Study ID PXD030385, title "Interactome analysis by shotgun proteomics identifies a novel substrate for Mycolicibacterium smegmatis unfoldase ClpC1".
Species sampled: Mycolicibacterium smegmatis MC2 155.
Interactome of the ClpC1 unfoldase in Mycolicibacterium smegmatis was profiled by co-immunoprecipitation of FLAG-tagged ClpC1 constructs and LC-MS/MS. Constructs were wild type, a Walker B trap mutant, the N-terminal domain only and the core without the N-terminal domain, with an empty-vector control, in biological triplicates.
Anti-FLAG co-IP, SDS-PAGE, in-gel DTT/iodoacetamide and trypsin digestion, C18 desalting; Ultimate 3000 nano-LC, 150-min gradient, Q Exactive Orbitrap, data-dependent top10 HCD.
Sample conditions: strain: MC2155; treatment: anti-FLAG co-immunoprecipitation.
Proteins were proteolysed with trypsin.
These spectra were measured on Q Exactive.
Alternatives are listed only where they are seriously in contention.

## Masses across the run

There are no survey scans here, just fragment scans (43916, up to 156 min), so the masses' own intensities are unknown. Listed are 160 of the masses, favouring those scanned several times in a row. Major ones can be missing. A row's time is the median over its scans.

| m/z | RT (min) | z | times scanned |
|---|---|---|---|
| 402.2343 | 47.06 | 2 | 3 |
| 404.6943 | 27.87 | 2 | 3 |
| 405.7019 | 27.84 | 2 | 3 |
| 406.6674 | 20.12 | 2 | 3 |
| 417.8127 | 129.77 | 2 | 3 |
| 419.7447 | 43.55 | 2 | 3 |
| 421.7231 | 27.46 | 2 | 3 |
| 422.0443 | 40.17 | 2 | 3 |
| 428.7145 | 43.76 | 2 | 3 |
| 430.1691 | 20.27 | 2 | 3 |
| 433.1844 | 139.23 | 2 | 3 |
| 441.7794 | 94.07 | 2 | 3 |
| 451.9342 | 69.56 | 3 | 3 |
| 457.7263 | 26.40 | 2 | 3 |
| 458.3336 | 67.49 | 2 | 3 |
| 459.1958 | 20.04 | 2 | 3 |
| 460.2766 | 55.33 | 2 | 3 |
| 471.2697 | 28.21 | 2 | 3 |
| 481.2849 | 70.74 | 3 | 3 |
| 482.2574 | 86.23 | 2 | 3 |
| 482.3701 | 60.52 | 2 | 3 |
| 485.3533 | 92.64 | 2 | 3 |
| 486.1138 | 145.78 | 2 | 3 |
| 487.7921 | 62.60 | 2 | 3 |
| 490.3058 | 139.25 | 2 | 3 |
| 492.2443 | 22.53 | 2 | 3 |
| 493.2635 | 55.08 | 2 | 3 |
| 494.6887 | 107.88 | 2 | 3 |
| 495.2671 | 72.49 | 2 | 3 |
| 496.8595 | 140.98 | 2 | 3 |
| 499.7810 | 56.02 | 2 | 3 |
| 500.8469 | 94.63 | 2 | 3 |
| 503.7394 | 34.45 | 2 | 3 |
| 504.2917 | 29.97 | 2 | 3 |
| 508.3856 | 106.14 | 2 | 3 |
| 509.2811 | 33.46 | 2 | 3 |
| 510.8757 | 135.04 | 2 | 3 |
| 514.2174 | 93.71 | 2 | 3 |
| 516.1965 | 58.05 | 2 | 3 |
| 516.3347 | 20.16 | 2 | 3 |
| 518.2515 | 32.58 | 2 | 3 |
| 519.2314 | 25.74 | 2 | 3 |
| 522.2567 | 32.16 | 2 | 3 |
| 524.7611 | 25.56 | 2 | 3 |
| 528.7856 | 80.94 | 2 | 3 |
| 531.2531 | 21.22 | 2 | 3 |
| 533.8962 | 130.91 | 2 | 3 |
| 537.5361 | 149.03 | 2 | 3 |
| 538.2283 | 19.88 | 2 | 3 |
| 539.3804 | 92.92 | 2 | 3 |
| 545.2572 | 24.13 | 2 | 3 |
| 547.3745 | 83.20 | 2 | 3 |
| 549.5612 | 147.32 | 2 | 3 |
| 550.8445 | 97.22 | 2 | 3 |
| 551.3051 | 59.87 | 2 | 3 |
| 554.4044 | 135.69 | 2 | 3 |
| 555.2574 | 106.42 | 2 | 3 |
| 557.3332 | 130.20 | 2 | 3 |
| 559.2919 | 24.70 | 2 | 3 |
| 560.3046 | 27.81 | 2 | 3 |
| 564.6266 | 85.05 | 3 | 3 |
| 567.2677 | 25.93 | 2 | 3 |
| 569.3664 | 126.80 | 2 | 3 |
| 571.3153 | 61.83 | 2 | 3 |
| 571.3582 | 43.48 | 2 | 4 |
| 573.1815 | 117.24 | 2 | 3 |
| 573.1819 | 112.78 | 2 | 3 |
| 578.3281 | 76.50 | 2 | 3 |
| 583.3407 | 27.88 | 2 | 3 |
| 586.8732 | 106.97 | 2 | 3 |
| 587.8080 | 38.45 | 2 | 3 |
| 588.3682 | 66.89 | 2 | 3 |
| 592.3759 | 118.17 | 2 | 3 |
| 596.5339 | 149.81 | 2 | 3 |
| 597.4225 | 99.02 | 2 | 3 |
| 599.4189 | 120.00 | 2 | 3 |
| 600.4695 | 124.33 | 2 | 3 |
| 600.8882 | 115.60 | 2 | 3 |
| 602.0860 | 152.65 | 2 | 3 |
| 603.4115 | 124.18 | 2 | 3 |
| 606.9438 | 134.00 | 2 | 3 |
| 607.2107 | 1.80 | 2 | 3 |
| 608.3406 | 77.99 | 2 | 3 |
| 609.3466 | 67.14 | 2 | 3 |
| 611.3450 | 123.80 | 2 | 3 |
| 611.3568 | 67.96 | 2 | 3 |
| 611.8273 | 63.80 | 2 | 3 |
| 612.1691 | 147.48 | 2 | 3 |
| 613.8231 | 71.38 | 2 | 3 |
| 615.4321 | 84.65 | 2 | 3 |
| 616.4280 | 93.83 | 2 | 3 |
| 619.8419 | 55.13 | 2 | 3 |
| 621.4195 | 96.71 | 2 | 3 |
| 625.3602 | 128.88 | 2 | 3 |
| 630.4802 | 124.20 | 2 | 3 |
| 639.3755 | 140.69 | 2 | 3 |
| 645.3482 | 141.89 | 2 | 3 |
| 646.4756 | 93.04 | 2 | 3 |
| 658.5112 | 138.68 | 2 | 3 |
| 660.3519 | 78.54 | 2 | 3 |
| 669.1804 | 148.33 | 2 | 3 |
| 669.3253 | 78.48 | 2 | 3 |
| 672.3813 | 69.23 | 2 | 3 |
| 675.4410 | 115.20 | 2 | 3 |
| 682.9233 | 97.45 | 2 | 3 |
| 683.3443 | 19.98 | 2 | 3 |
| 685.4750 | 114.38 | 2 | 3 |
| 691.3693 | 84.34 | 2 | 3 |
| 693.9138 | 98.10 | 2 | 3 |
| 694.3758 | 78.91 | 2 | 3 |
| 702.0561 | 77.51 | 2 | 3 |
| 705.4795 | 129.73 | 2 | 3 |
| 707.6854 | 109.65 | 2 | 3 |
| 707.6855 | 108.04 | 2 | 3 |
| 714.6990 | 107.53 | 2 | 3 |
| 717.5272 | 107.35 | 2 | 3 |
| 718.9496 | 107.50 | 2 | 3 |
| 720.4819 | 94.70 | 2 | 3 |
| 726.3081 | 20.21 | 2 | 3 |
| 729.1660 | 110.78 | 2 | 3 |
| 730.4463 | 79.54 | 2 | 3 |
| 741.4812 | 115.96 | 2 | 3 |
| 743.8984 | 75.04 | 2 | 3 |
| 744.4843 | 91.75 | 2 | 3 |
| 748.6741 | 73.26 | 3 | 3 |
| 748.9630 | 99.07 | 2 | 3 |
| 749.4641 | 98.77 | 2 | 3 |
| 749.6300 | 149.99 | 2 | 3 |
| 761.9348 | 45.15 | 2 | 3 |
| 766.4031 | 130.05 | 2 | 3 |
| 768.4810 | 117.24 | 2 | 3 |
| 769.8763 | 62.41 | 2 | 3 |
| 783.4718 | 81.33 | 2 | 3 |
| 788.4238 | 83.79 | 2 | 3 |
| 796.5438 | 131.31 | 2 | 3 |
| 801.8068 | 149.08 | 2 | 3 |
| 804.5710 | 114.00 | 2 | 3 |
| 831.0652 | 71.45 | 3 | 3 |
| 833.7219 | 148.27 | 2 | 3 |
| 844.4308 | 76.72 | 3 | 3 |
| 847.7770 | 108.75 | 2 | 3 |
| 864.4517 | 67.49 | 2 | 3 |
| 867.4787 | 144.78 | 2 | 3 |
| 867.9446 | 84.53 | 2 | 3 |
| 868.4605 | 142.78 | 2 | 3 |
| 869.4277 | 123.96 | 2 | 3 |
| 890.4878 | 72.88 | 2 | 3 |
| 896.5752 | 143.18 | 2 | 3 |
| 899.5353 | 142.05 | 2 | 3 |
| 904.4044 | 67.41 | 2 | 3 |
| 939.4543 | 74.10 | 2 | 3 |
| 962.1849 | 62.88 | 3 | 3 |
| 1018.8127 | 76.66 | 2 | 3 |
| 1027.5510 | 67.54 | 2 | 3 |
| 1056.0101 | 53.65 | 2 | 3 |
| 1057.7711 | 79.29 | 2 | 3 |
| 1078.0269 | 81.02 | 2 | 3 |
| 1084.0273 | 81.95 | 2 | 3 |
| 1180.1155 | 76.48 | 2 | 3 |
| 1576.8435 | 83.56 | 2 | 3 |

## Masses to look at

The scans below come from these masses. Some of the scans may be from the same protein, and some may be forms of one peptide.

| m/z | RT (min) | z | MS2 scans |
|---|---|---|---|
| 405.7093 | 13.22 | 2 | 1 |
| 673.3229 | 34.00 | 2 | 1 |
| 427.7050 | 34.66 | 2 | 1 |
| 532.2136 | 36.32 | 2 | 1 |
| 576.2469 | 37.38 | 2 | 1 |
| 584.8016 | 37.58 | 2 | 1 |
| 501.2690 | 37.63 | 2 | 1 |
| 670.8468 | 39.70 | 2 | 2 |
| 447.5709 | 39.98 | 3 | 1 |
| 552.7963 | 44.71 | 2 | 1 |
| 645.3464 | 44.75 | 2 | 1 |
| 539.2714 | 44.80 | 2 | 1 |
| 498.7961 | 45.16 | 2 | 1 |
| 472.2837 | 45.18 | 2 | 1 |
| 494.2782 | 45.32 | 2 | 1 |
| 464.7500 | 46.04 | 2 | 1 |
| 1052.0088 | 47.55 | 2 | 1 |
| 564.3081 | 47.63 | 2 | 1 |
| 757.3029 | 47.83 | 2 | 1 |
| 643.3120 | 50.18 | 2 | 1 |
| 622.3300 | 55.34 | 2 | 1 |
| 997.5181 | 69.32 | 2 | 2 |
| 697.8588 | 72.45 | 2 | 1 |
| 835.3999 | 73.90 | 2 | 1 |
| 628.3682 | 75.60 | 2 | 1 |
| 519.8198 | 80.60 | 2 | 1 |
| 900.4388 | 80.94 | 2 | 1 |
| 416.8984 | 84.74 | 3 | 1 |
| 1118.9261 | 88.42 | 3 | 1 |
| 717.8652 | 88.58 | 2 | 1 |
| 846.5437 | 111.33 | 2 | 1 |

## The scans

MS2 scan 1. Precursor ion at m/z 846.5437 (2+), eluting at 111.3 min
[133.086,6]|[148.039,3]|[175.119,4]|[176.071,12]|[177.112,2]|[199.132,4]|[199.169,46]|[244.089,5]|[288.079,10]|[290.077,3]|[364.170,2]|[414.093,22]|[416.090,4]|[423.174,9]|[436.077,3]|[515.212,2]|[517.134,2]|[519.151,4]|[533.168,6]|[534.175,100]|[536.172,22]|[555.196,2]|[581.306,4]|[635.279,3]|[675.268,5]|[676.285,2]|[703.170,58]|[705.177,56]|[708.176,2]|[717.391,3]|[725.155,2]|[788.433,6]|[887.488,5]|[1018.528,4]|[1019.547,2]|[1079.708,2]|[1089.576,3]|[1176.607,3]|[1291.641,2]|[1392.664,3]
Sequence: not identified

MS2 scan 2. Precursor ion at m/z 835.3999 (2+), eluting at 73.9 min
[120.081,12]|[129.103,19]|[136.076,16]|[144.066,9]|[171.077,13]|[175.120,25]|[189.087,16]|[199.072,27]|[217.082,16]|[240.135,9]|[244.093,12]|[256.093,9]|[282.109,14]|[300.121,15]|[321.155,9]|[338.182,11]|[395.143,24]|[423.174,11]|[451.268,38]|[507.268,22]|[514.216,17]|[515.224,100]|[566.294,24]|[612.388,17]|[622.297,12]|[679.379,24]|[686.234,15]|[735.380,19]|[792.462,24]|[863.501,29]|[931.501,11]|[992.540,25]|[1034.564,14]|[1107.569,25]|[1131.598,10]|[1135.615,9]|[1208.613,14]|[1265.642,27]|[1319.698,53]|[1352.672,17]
Sequence: DTTSGTDEALLDIYR
Certainty: firm
Other possibilities: nothing close
Marked peaks:
451.268  y3+
863.501  y7+
1265.642  y11+
199.072  b2-H2O+
1107.569  y9+
175.120  y1+
992.540  y8+
566.294  y4+
792.462  y6+
679.379  y5+
1352.672  y12+
189.087  a2+
217.082  b2+
136.076  immonium Y
300.121  b3-H2O+
1208.613  y10+
338.182  y2+
321.155  y2-NH3+

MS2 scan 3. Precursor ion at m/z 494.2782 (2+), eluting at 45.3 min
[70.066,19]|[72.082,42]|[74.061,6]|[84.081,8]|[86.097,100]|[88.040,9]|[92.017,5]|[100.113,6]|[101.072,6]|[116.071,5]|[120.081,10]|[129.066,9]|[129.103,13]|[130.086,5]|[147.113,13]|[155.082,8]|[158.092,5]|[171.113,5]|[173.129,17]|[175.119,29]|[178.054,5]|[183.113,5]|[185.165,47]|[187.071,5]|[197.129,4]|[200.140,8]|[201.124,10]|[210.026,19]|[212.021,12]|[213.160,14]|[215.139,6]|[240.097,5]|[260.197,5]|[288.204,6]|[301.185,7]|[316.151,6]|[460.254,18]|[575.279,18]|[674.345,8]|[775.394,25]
Sequence: LVTVDVADR
Certainty: firm
Other possibilities: nothing close
Marked peaks:
86.097  immonium L/I
185.165  a2+
72.082  immonium V
175.119  y1+
775.394  y7+
575.279  y5+
460.254  y4+
173.129  int(VT-CO)
213.160  b2+
201.124  int(VT)
88.040  immonium D
674.345  y6+
316.151  int(TVD)
74.061  immonium T
187.071  int(AD)
183.113  int(VT-H2O)
158.092  y1-NH3+
171.113  int(VA)

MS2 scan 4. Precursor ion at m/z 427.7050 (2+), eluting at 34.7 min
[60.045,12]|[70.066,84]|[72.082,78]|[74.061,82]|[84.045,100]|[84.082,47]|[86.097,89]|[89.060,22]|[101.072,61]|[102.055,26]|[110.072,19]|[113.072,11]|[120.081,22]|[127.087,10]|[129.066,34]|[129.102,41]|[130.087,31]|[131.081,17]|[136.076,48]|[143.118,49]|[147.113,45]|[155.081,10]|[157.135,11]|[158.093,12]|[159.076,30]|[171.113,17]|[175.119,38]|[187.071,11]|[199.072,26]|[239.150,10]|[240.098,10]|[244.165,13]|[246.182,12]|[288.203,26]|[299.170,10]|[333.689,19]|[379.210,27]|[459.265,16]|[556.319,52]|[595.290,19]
Sequence: TGTSEFGR
Certainty: good
Other possibilities: nothing close
Marked peaks:
84.045  immonium E-H2O
74.061  a1+
175.119  y1+
159.076  b2+
379.210  y3+
102.055  immonium E
120.081  immonium F
595.290  y5+
131.081  a2+
60.045  immonium S
158.093  y1-NH3+

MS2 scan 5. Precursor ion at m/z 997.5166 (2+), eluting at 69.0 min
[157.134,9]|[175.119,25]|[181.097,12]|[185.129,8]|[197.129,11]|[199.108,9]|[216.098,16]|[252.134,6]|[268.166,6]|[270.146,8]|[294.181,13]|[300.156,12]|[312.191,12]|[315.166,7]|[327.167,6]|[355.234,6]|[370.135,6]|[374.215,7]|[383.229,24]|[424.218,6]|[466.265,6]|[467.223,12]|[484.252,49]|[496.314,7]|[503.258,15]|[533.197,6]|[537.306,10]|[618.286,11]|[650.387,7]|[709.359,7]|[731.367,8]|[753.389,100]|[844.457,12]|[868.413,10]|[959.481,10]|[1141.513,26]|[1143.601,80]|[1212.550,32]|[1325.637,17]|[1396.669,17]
Sequence: ITAPTLAIAGTDDPATPPDR as its M+1 isotope
Certainty: good
Other possibilities: nothing close
Marked peaks:
753.389  y7+
484.252  y4+
1212.550  y12+
1141.513  y11+
175.119  y1+
383.229  b4+
1325.637  y13+
1396.669  y14+
294.181  int(PTL-H2O)
181.097  int(PT-H2O)
467.223  y4-NH3+
312.191  int(PTL)
197.129  b2-H2O+
868.413  y8+
199.108  int(PT)
157.134  int(LA-CO)
185.129  int(LA)
270.146  int(TAP)
496.314  int(PTLAI)
650.387  b7-H2O+
355.234  a4+
268.166  b3-H2O+
466.265  b5-H2O+
252.134  int(TAP-H2O)

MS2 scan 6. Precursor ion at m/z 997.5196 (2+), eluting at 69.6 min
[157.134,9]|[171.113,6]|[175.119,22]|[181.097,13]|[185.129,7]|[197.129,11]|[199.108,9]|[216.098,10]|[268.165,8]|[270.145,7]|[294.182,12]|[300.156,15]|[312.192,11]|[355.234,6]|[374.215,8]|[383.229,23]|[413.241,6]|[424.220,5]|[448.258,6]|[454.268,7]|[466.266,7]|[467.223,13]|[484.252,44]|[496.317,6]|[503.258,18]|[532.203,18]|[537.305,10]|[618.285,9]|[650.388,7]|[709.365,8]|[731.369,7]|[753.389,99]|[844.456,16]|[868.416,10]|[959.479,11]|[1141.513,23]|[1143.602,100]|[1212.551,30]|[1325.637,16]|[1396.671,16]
Sequence: ITAPTLAIAGTDDPATPPDR as its M+1 isotope
Certainty: good
Other possibilities: nothing close
Marked peaks:
753.389  y7+
484.252  y4+
1212.551  y12+
1141.513  y11+
383.229  b4+
175.119  y1+
1325.637  y13+
1396.671  y14+
181.097  int(PT-H2O)
467.223  y4-NH3+
294.182  int(PTL-H2O)
312.192  int(PTL)
197.129  b2-H2O+
868.416  y8+
157.134  int(LA-CO)
199.108  int(PT)
268.165  b3-H2O+
185.129  int(LA)
650.388  b7-H2O+
270.145  int(TAP)
466.266  b5-H2O+
496.317  int(PTLAI)
171.113  int(PT-CO)
355.234  a4+

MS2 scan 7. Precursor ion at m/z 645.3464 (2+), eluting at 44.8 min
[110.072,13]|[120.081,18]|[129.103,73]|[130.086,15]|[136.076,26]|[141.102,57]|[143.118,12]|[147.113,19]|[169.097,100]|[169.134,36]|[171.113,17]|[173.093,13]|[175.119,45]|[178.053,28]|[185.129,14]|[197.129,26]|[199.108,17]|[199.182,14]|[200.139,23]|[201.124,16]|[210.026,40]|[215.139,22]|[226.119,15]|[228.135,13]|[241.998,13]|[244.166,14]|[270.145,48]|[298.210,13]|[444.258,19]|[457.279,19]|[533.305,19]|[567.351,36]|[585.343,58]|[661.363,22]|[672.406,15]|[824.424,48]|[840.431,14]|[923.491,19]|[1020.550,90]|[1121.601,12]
Sequence: PATPVYQAVSTR
Certainty: firm
Other possibilities: nothing close
Marked peaks:
169.097  b2+
1020.550  y9+
141.102  a2+
824.424  y7+
270.145  b3+
175.119  y1+
169.134  int(PV-CO)
136.076  immonium Y
197.129  int(PV)
661.363  y6+
923.491  y8+
444.258  y4-H2O+
533.305  y5+
199.108  int(TP)
171.113  int(AV)
173.093  int(AT)
1121.601  y10+
143.118  int(AV-CO)

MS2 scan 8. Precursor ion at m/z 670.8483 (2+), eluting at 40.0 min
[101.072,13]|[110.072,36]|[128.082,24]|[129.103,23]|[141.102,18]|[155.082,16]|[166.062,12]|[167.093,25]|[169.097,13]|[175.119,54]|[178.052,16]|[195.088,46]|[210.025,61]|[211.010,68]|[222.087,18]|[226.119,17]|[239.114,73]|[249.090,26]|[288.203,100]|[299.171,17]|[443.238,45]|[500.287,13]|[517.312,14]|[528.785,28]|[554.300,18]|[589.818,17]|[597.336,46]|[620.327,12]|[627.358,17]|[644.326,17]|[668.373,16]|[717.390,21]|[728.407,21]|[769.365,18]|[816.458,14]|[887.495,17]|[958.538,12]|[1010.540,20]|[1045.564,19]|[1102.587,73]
Sequence: THGSAAVAESVVGR
Certainty: firm
Other possibilities: nothing close
Marked peaks:
239.114  b2+
1102.587  y12+
175.119  y1+
110.072  immonium H
717.390  y7+
1045.564  y11+
887.495  y9+
517.312  y5+
816.458  y8+
500.287  y5-NH3+
620.327  y13++
958.538  y10+

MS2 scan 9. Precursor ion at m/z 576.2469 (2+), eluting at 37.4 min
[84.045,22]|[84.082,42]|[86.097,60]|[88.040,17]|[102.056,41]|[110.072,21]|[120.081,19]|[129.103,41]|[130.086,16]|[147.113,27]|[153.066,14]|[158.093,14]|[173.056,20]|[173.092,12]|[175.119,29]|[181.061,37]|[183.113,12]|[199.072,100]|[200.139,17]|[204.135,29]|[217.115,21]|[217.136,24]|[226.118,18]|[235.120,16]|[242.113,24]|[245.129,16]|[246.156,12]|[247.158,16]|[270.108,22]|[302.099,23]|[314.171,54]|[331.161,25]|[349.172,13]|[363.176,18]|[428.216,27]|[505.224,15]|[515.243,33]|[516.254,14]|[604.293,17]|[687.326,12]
Sequence: DGEVM(+15.99)VDADGK
Certainty: firm
Other possibilities: nothing close
Marked peaks:
84.082  immonium K-NH3
102.056  immonium E
129.103  y1-H2O+
204.135  y2+
147.113  y1+
302.099  b3+
84.045  immonium E-H2O
173.056  b2+
88.040  a1+
604.293  y6+
130.086  y1-NH3+
505.224  y5+
687.326  y7-CH4SO+

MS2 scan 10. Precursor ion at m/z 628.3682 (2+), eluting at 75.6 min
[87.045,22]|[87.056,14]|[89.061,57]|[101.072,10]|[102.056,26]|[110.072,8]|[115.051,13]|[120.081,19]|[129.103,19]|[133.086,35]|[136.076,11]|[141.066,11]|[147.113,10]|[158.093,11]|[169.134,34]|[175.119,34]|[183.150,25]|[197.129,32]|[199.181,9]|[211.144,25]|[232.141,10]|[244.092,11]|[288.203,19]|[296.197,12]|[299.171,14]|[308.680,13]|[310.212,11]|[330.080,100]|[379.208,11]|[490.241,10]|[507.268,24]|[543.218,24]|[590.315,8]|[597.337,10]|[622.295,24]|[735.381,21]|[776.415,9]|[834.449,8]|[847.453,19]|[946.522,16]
Sequence: LPVVASVTNLDK
Certainty: firm
Other possibilities: nothing close
Marked peaks:
211.144  b2+
183.150  a2+
847.453  y8+
129.103  y1-H2O+
946.522  y9+
87.056  immonium N
310.212  b3+
147.113  y1+
776.415  y7+
590.315  y5+

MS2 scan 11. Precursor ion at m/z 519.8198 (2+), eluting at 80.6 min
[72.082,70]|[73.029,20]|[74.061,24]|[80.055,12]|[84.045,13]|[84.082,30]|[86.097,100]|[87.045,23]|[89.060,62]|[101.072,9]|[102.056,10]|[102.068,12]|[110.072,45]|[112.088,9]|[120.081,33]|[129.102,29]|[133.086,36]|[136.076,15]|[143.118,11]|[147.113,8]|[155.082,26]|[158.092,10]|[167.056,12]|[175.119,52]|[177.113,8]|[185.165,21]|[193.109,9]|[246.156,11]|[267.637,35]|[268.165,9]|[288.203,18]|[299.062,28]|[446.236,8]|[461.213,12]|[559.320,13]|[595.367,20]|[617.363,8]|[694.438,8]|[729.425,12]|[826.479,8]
Sequence: LVPGILAEAR
Certainty: firm
Other possibilities: nothing close
Marked peaks:
86.097  immonium L/I
72.082  immonium V
175.119  y1+
185.165  a2+
559.320  y5+
84.045  immonium E-H2O
729.425  y7+
246.156  y2+
102.056  immonium E
158.092  y1-NH3+
268.165  int(PGI)
112.088  immonium R-NH3
446.236  y4+
826.479  y8+

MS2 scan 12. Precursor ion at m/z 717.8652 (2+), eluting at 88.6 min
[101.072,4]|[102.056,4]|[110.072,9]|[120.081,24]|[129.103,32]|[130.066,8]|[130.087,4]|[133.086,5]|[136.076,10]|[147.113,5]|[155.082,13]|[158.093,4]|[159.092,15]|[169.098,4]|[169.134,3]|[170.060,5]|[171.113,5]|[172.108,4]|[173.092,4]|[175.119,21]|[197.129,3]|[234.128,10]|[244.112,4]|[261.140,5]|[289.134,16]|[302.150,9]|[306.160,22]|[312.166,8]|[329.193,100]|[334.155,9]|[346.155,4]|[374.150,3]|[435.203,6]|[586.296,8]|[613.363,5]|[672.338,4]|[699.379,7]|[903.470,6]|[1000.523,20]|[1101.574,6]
Sequence: WFTPGFLAADPGR
Certainty: firm
Other possibilities: nothing close
Marked peaks:
329.193  y3+
120.081  immonium F
306.160  a2+
175.119  y1+
1000.523  y10+
159.092  immonium W
155.082  int(PG)
334.155  b2+
302.150  int(PGF)
586.296  y6+
312.166  y3-NH3+
699.379  y7+
903.470  y9+
435.203  b3+
1101.574  y11+
158.093  y1-NH3+

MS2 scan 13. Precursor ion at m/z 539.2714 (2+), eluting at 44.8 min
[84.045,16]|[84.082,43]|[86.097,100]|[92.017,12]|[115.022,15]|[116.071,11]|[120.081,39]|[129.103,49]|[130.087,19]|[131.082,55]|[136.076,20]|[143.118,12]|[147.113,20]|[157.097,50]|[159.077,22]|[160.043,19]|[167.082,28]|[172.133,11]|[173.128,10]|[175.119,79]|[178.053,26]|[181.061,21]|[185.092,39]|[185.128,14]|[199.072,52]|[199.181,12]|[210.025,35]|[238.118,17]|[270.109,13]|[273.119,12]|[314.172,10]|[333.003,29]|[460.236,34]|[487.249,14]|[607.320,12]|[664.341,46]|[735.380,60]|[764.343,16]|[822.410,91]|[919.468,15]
Sequence: SAPSAGGFIDR
Certainty: firm
Other possibilities: nothing close
Marked peaks:
86.097  immonium L/I
822.410  y8+
175.119  y1+
735.380  y7+
131.082  a2+
157.097  int(PS-CO)
664.341  y6+
185.092  int(PS)
120.081  immonium F
460.236  y9++
167.082  int(PS-H2O)
159.077  b2+
238.118  b3-H2O+
919.468  y9+
607.320  y5+
273.119  y2-NH3+

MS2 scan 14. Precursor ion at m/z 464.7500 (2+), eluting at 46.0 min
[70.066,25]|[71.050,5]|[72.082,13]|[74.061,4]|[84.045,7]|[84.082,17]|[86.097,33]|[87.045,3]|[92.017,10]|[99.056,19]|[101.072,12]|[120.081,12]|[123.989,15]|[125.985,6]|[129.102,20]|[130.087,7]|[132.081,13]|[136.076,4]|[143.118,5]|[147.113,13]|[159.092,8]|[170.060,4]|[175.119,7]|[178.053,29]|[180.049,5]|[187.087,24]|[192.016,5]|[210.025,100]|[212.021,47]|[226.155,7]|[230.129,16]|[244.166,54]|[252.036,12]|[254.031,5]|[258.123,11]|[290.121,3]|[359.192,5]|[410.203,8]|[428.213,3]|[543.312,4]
Sequence: AWQALDPK
Certainty: firm
Other possibilities: nothing close
Marked peaks:
244.166  y2+
86.097  immonium L/I
70.066  immonium P
129.102  y1-H2O+
84.082  immonium K-NH3
230.129  a2+
147.113  y1+
101.072  immonium Q
258.123  b2+
159.092  immonium W
226.155  y2-H2O+
130.087  y1-NH3+
84.045  immonium Q-NH3
359.192  y3+
543.312  y5+
428.213  int(QALD)

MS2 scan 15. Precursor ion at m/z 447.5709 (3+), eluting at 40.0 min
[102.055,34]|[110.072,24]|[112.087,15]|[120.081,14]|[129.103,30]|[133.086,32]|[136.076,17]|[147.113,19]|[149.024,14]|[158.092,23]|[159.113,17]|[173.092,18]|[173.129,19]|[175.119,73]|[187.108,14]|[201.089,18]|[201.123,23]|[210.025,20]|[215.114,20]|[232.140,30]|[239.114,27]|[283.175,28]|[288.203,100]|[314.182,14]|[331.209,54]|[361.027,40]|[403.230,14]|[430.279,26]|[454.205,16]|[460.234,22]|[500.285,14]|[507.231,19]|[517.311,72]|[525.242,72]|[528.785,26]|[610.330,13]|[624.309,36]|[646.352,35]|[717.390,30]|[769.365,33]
Same neutral mass as scan 8, at another charge and at about the same time. Recurring here: scan 8's b2+, y1+, y5+ and y7+.
Sequence: THGSAAVAESVVGR
Certainty: firm
Other possibilities: nothing close
Marked peaks:
175.119  y1+
525.242  b6+
517.311  y5+
331.209  y3+
624.309  b7+
646.352  y6+
102.055  immonium E
232.140  y2+
717.390  y7+
239.114  b2+
430.279  y4+
110.072  immonium H
158.092  y1-NH3+
215.114  y2-NH3+
507.231  b6-H2O+
173.092  int(AE-CO)
201.089  int(AE)
159.113  int(SV-CO)
454.205  b5+
112.087  immonium R-NH3
314.182  y3-NH3+
500.285  y5-NH3+
187.108  int(SV)

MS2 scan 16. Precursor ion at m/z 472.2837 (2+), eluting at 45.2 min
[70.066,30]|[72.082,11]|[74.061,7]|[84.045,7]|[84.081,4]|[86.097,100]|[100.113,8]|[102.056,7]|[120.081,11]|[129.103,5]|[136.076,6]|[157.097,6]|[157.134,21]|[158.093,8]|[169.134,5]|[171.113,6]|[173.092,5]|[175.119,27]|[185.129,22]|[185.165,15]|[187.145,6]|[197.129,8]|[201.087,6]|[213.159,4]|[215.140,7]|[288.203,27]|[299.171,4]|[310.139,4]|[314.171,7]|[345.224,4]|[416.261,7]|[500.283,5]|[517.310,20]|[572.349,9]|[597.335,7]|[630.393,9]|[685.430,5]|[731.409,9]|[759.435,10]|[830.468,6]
Sequence: LAEITAAVR
Certainty: firm
Other possibilities: nothing close
Marked peaks:
86.097  immonium L/I
175.119  y1+
185.129  b2+
157.134  a2+
517.310  y5+
72.082  immonium V
759.435  y7+
630.393  y6+
158.093  y1-NH3+
197.129  int(IT-H2O)
416.261  y4+
314.171  b3+
102.056  immonium E
215.140  int(IT)
74.061  immonium T
84.045  immonium E-H2O
171.113  int(AV)
201.087  int(AE)
187.145  int(IT-CO)
830.468  y8+
500.283  y5-NH3+
173.092  int(TA)
345.224  y3+

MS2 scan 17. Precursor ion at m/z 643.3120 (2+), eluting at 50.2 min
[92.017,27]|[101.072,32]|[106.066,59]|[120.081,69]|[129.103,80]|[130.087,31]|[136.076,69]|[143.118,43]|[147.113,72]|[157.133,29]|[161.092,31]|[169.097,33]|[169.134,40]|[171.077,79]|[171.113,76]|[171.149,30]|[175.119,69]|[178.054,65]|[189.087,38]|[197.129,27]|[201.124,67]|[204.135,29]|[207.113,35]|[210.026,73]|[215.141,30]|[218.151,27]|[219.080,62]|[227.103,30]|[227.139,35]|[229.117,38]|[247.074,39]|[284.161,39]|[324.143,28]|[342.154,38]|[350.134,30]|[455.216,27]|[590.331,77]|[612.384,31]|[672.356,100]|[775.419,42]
Sequence: TSLYDDPAFQK as its M+1 isotope
Certainty: fair
Other possibilities: nothing close
Marked peaks:
129.103  y1-H2O+
171.077  b2-H2O+
590.331  y5+
147.113  y1+
120.081  immonium F
136.076  immonium Y
284.161  b3-H2O+
189.087  b2+
101.072  immonium Q
130.087  y1-NH3+
161.092  a2+

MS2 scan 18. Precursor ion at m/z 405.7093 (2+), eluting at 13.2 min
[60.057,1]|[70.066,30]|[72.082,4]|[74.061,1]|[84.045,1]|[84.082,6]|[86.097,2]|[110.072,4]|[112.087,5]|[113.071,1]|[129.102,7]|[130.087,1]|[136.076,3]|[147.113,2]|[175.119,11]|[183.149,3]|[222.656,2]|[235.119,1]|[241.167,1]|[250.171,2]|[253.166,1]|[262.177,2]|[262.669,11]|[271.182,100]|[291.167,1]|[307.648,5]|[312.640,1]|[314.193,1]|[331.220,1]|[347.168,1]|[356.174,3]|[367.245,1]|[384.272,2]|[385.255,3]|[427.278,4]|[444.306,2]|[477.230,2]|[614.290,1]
Sequence: VPHGESGK
Certainty: firm
Other possibilities: nothing close
Marked peaks:
70.066  immonium P
129.102  y1-H2O+
84.082  immonium K-NH3
307.648  y6++
110.072  immonium H
72.082  immonium V
356.174  y7++
477.230  y5+
147.113  y1+
130.087  y1-NH3+
614.290  y6+
291.167  y3+
84.045  immonium E-H2O
347.168  y7-H2O++

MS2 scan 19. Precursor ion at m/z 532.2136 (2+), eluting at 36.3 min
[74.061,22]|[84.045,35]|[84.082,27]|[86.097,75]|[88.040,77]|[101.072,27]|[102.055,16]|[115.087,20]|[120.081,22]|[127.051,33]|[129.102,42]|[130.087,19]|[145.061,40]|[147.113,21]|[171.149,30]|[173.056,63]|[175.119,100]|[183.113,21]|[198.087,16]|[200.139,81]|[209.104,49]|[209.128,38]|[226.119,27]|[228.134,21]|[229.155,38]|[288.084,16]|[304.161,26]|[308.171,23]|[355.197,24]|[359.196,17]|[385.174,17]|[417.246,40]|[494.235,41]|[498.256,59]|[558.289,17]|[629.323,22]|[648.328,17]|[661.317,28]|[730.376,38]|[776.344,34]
Sequence: DGDDEDLER
Certainty: firm
Other possibilities: nothing close
Marked peaks:
175.119  y1+
88.040  a1+
86.097  immonium L/I
173.056  b2+
417.246  y3+
145.061  a2+
84.045  immonium E-H2O
776.344  y6+
661.317  y5+
304.161  y2+
288.084  b3+
102.055  immonium E

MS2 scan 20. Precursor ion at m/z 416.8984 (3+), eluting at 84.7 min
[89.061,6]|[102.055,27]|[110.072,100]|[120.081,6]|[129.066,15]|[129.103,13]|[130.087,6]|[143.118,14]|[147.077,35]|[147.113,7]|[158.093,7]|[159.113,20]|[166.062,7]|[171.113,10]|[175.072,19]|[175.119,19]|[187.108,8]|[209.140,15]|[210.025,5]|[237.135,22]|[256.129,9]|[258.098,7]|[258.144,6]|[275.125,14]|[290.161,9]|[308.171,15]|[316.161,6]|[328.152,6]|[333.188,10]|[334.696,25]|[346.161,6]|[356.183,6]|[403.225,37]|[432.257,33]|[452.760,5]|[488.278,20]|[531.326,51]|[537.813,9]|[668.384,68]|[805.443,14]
Sequence: SSVAVHHVVTGR
Certainty: firm
Other possibilities: nothing close
Marked peaks:
110.072  immonium H
668.384  y6+
531.326  y5+
403.225  y7++
147.077  a2+
432.257  y4+
334.696  y6++
237.135  int(VH)
159.113  int(SV-CO)
488.278  y9++
175.072  b2+
175.119  y1+
308.171  int(AVH)
209.140  int(VH-CO)
805.443  y7+
275.125  int(HH)
143.118  int(VA-CO)
333.188  y3+
171.113  int(VA)
256.129  b3-H2O+
537.813  y10++
187.108  int(SV)
158.093  y1-NH3+
316.161  y3-NH3+
258.144  int(SVA)
452.760  y8++

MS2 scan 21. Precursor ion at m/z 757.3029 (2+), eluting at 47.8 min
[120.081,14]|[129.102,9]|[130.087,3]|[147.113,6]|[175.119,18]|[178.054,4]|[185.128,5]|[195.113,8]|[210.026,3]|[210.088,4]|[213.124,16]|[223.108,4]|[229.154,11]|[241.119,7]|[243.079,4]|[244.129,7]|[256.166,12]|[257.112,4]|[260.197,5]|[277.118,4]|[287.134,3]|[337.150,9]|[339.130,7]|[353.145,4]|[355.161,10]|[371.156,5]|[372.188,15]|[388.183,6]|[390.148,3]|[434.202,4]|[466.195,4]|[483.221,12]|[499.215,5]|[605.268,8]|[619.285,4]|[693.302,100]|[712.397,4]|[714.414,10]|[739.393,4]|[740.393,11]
Sequence: no reliable match

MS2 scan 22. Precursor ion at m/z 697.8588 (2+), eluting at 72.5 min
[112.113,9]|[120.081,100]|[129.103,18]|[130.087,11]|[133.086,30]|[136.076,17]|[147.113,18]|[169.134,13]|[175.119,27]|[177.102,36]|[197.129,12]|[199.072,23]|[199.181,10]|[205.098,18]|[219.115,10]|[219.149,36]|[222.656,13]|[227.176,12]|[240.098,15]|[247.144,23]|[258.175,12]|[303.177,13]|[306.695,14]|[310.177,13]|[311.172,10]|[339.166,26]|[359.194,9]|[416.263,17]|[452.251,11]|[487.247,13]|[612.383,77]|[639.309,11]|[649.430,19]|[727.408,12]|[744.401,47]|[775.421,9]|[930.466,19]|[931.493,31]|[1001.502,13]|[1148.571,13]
Sequence: FVFAGEPTTVGNR
Certainty: good
Other possibilities: nothing close
Marked peaks:
120.081  immonium F
744.401  y7+
219.149  a2+
175.119  y1+
247.144  b2+
930.466  y9+
1001.502  y10+
1148.571  y11+
359.194  int(TTVG)

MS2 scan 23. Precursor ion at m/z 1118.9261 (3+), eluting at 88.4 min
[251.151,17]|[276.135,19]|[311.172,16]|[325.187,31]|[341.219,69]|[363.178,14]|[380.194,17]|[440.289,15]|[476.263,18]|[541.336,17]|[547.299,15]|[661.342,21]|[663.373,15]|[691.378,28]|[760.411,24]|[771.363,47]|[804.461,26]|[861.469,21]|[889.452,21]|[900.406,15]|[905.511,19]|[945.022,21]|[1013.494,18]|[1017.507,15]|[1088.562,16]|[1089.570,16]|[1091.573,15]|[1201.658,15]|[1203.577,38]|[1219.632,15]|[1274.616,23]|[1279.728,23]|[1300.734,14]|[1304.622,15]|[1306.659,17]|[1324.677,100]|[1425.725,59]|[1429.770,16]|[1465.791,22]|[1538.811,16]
Sequence: LVQVTPGAHLANVEQADAITPTLLEHLGTEQS as its M+2 isotope
Certainty: good
Other possibilities: nothing close
Marked peaks:
1324.677  y12+
341.219  b3+
1425.725  y13+
771.363  y7+
691.378  int(PTLLEH)
889.452  y17-H2O++
1013.494  y9+
476.263  int(PGAHL)
1306.659  y12-H2O+
251.151  int(HL)
541.336  b5+
380.194  int(LEH)
1538.811  y14+
1429.770  b14+
547.299  int(PGAHLA)
900.406  y8+
1201.658  b12+
440.289  b4+
363.178  int(PGAH)
1300.734  b13+

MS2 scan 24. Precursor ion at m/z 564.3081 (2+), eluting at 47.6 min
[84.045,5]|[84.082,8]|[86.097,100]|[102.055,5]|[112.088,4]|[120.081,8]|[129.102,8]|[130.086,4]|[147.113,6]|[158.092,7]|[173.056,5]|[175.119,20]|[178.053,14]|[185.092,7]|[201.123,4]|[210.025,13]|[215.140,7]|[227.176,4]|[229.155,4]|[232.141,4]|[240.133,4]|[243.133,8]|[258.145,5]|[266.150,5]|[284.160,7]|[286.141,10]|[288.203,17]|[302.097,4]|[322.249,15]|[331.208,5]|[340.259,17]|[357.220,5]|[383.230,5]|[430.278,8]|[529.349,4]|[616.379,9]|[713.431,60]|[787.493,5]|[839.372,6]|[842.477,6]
Sequence: GDIEPSVVVGR
Certainty: firm
Other possibilities: nothing close
Marked peaks:
86.097  immonium L/I
713.431  y7+
175.119  y1+
286.141  b3+
616.379  y6+
430.278  y4+
243.133  int(IE)
185.092  int(PS)
158.092  y1-NH3+
215.140  int(IE-CO)
284.160  int(PSV)
842.477  y8+
357.220  y7++
266.150  int(PSV-H2O)
331.208  y3+
383.230  int(PSVV)
258.145  a3+
102.055  immonium E
84.045  immonium E-H2O
173.056  b2+
232.141  y2+
529.349  y5+
112.088  immonium R-NH3

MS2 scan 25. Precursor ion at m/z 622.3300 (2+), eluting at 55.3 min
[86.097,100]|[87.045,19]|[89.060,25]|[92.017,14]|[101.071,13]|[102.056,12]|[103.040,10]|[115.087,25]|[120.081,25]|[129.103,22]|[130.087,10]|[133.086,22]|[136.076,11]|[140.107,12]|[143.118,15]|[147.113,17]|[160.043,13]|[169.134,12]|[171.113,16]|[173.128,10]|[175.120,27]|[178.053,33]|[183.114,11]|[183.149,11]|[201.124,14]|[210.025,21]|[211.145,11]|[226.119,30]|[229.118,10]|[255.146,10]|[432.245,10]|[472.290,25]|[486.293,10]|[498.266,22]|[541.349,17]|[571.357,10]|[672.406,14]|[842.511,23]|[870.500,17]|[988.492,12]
Sequence: AAIDAGDVVVADK
Certainty: good
Other possibilities: nothing close
Marked peaks:
86.097  immonium L/I
115.087  a2+
129.103  y1-H2O+
147.113  y1+
988.492  y10+
130.087  y1-NH3+
432.245  y4+

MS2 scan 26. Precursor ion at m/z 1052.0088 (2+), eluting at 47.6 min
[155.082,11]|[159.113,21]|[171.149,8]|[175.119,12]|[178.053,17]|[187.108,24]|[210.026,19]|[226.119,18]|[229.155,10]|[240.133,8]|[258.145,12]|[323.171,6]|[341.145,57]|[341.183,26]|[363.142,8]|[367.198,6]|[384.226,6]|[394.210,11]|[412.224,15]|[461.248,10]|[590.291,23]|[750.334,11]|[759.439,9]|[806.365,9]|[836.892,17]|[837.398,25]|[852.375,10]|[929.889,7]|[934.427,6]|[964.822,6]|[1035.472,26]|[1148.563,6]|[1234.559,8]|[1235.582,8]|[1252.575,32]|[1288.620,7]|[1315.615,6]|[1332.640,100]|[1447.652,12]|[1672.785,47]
Sequence: SVATAPGADPSITQTDENTAR as its M+1 isotope
Certainty: firm
Other possibilities: nothing close
Marked peaks:
1332.640  y12+
341.145  int(PGAD)
1672.785  y16+
1035.472  y9+
341.183  b4-H2O+
837.398  y16++ 13C
187.108  b2+
590.291  y5+
159.113  a2+
226.119  int(APG)
836.892  y16++
412.224  b5-H2O+
258.145  b3+
175.119  y1+
155.082  int(PG)
461.248  y4+
806.365  y7+
1235.582  y11+
240.133  b3-H2O+
934.427  y8+
1148.563  y10+
1315.615  y12-NH3+

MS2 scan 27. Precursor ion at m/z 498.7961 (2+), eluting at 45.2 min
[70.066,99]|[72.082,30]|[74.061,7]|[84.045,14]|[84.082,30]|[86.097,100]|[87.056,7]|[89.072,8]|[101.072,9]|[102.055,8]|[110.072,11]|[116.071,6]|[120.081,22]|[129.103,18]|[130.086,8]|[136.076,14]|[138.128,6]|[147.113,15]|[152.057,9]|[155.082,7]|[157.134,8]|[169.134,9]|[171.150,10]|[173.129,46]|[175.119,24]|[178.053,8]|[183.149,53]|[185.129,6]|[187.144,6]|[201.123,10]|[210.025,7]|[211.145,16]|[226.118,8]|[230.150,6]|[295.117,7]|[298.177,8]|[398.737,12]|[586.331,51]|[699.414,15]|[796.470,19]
Sequence: SIPISPQVR
Certainty: firm
Other possibilities: nothing close
Marked peaks:
86.097  immonium L/I
70.066  immonium P
183.149  int(IP-CO)
586.331  y5+
173.129  a2+
72.082  immonium V
175.119  y1+
796.470  y7+
211.145  int(IP)
699.414  y6+
84.045  immonium Q-NH3
398.737  y7++
201.123  b2+
101.072  immonium Q
298.177  b3+
226.118  int(PQ)

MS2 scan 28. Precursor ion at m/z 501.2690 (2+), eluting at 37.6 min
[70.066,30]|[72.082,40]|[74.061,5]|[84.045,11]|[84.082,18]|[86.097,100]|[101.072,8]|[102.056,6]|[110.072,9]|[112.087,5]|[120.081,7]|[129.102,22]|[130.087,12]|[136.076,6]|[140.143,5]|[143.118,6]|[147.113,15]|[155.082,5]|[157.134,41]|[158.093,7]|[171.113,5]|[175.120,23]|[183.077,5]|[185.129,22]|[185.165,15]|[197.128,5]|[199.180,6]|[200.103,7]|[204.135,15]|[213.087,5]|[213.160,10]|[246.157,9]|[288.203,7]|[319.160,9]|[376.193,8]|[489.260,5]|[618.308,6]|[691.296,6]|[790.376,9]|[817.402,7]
Sequence: ALAQEAVDGK
Certainty: firm
Other possibilities: nothing close
Marked peaks:
86.097  immonium L/I
157.134  a2+
72.082  immonium V
185.129  b2+
129.102  y1-H2O+
84.082  immonium K-NH3
204.135  y2+
147.113  y1+
130.087  y1-NH3+
84.045  immonium E-H2O
319.160  y3+
101.072  immonium Q
200.103  int(AQ)
817.402  y8+
143.118  int(AV-CO)
102.056  immonium E
618.308  y6+
489.260  y5+
171.113  int(AV)

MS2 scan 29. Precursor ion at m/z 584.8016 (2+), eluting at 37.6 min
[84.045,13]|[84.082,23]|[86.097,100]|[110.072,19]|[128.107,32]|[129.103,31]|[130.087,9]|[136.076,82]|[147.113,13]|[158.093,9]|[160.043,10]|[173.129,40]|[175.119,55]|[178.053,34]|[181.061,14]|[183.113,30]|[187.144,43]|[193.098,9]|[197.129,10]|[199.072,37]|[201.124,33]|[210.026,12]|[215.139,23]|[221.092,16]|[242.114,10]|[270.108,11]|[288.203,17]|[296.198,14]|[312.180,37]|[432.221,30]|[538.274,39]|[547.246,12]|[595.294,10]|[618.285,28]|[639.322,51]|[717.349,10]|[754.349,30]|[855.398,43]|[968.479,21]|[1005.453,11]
Sequence: VTLTDTPEHR
Certainty: firm
Other possibilities: nothing close
Marked peaks:
86.097  immonium L/I
175.119  y1+
639.322  y5+
855.398  y7+
187.144  int(TL-CO)
173.129  a2+
538.274  y4+
312.180  y2+
201.124  b2+
754.349  y6+
183.113  b2-H2O+
215.139  int(TL)
968.479  y8+
110.072  immonium H
296.198  b3-H2O+
84.045  immonium E-H2O
197.129  int(TL-H2O)
158.093  y1-NH3+

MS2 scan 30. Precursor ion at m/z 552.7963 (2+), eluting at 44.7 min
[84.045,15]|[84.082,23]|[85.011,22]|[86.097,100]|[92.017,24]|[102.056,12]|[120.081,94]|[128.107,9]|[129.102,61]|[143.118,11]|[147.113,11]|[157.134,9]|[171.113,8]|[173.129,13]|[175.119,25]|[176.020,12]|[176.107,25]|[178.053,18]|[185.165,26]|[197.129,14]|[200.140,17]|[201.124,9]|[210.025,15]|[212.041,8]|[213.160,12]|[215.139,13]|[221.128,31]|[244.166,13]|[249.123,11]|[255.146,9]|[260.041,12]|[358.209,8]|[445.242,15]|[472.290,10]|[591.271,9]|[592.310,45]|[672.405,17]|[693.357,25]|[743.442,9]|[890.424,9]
Sequence: LVLADTAEDR as its M+2 isotope
Certainty: tentative
Other possibilities: nothing close
Marked peaks:
86.097  immonium L/I
185.165  a2+
175.119  y1+
84.045  immonium E-H2O
213.160  b2+
102.056  immonium E
591.271  y5+
890.424  y8+

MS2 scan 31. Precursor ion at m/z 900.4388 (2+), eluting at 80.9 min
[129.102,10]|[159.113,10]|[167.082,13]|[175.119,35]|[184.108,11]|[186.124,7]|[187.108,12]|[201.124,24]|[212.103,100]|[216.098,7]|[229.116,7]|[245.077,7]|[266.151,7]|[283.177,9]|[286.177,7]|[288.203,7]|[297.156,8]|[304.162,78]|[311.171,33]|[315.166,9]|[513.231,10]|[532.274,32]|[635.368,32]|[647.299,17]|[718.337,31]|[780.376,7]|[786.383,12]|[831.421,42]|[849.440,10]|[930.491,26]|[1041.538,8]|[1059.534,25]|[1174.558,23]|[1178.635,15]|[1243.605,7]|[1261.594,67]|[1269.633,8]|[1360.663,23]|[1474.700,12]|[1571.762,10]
Sequence: DIPNVSDEVLADLDER
Certainty: firm
Other possibilities: nothing close
Marked peaks:
212.103  int(PN)
304.162  y2+
1261.594  y11+
831.421  y7+
175.119  y1+
311.171  int(PNV)
532.274  y4+
718.337  y6+
930.491  y8+
1059.534  y9+
201.124  a2+
1360.663  y12+
1174.558  y10+
647.299  y5+
187.108  int(VS)
1474.700  y13+
786.383  y14++
184.108  int(PN-CO)
1571.762  y14+
513.231  int(PNVSD)
159.113  int(VS-CO)
245.077  int(DE)
229.116  b2+

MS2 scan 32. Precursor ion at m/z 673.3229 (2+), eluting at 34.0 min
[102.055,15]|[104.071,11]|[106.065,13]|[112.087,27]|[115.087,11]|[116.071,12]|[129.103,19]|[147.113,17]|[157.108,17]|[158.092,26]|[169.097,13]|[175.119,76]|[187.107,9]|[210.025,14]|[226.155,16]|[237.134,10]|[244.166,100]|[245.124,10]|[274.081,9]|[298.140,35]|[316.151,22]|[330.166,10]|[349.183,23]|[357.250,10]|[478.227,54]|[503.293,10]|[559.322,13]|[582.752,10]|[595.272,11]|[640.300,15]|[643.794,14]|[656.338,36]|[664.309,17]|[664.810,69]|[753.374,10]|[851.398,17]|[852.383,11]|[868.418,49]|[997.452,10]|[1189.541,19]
Sequence: RPQEELDESSR
Certainty: firm
Other possibilities: nothing close
Marked peaks:
175.119  y1+
664.810  precursor-NH3++
478.227  y4+
868.418  b7+
112.087  immonium R-NH3
158.092  y1-NH3+
349.183  y3+
1189.541  y10+
851.398  b7-NH3+
157.108  y1-H2O+
102.055  immonium E
640.300  b5+
595.272  y10++
245.124  y2-NH3+
997.452  b8+
237.134  b2-NH3+

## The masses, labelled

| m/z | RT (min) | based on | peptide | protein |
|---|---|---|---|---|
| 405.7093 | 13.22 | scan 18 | VPHGESGK | rpoB |
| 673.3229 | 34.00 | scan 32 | RPQEELDESSR | Methyltransferase, UbiE/COQ5 family protein (A0QRA8) |
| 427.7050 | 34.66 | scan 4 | TGTSEFGR | guaA |
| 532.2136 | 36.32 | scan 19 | DGDDEDLER | rpoB |
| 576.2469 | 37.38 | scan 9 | DGEVM(+15.99)VDADGK | rpoB |
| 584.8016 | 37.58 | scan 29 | VTLTDTPEHR | lpqY |
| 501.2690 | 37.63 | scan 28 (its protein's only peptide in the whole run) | ALAQEAVDGK | uppS (rests on one peptide) |
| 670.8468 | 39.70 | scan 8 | THGSAAVAESVVGR | 3-oxoadipate enol-lactone hydrolase (I7G6P9) |
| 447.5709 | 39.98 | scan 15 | THGSAAVAESVVGR | 3-oxoadipate enol-lactone hydrolase (I7G6P9) |
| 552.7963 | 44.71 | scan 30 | LVLADTAEDR as its M+2 isotope (only a guess) | gdh, if the peptide is right |
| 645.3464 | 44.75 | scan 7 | PATPVYQAVSTR | lpqY |
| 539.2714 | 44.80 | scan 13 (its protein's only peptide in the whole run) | SAPSAGGFIDR | Cyclopropane fatty-acyl-phospholipid synthase (I7FML1) (rests on one peptide) |
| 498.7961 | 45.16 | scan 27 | SIPISPQVR | gdh |
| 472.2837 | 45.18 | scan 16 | LAEITAAVR | 3-oxoadipate enol-lactone hydrolase (I7G6P9) |
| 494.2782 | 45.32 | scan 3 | LVTVDVADR | guaA |
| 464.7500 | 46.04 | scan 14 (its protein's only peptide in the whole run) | AWQALDPK | Uncharacterized protein (A0QNK0) (rests on one peptide) |
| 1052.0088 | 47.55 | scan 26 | SVATAPGADPSITQTDENTAR as its M+1 isotope | lpqY |
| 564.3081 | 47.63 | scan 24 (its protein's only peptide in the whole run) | GDIEPSVVVGR | gtf1 (rests on one peptide) |
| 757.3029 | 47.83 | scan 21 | no label | - |
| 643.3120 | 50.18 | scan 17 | TSLYDDPAFQK as its M+1 isotope (uncertain) | lpqY, if the peptide is right |
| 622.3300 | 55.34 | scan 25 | AAIDAGDVVVADK | rpoB |
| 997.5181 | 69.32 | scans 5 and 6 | ITAPTLAIAGTDDPATPPDR as its M+1 isotope | 3-oxoadipate enol-lactone hydrolase (I7G6P9) |
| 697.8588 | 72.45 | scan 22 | FVFAGEPTTVGNR | Methyltransferase, UbiE/COQ5 family protein (A0QRA8) |
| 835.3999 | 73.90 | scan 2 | DTTSGTDEALLDIYR | rpoB |
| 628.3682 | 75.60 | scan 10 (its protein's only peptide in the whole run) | LPVVASVTNLDK | clpX (rests on one peptide) |
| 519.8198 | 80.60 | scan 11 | LVPGILAEAR | gdh |
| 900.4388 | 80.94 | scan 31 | DIPNVSDEVLADLDER | rpoB |
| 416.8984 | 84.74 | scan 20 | SSVAVHHVVTGR | 3-oxoadipate enol-lactone hydrolase (I7G6P9) |
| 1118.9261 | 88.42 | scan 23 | LVQVTPGAHLANVEQADAITPTLLEHLGTEQS as its M+2 isotope | 3-oxoadipate enol-lactone hydrolase (I7G6P9) |
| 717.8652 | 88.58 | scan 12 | WFTPGFLAADPGR | 3-oxoadipate enol-lactone hydrolase (I7G6P9) |
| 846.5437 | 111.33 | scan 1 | no label | - |

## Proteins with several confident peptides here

- Scans 2, 9, 18, 19, 25 and 31: 6 peptides of DNA-directed RNA polymerase subunit beta (rpoB, P60281). These scans cover residues 256-270, 625-637, 763-778, 830-837, 988-998 and 1140-1148 of its 1169 residues.
- Scans 3 and 4: 2 peptides of GMP synthase [glutamine-hydrolyzing] (guaA, A0QSV0). These scans cover residues 102-109 and 275-283 of its 520 residues.
- Scans 5, 6, 8, 12, 15, 16, 20 and 23: 6 peptides of 3-oxoadipate enol-lactone hydrolase (MSMEI_1857, I7G6P9). These scans cover residues 18-29, 150-176, 211-239 and 243-274 of its 274 residues.
- Scans 7, 26 and 29: 3 peptides of Sugar-binding lipoprotein LpqY (lpqY, I7FRI8). These scans cover residues 224-233, 245-265 and 425-436 of its 471 residues. Scan 17 may belong here too.
- Scans 11 and 27: 2 peptides of NAD-specific glutamate dehydrogenase (gdh, A0R1C2). These scans cover residues 155-164 and 1034-1042 of its 1594 residues. Scan 30 may belong here too.
- Scans 22 and 32: 2 peptides of Methyltransferase, UbiE/COQ5 family protein (MSMEG_1049, A0QRA8). These scans cover residues 176-188 and 215-225 of its 326 residues.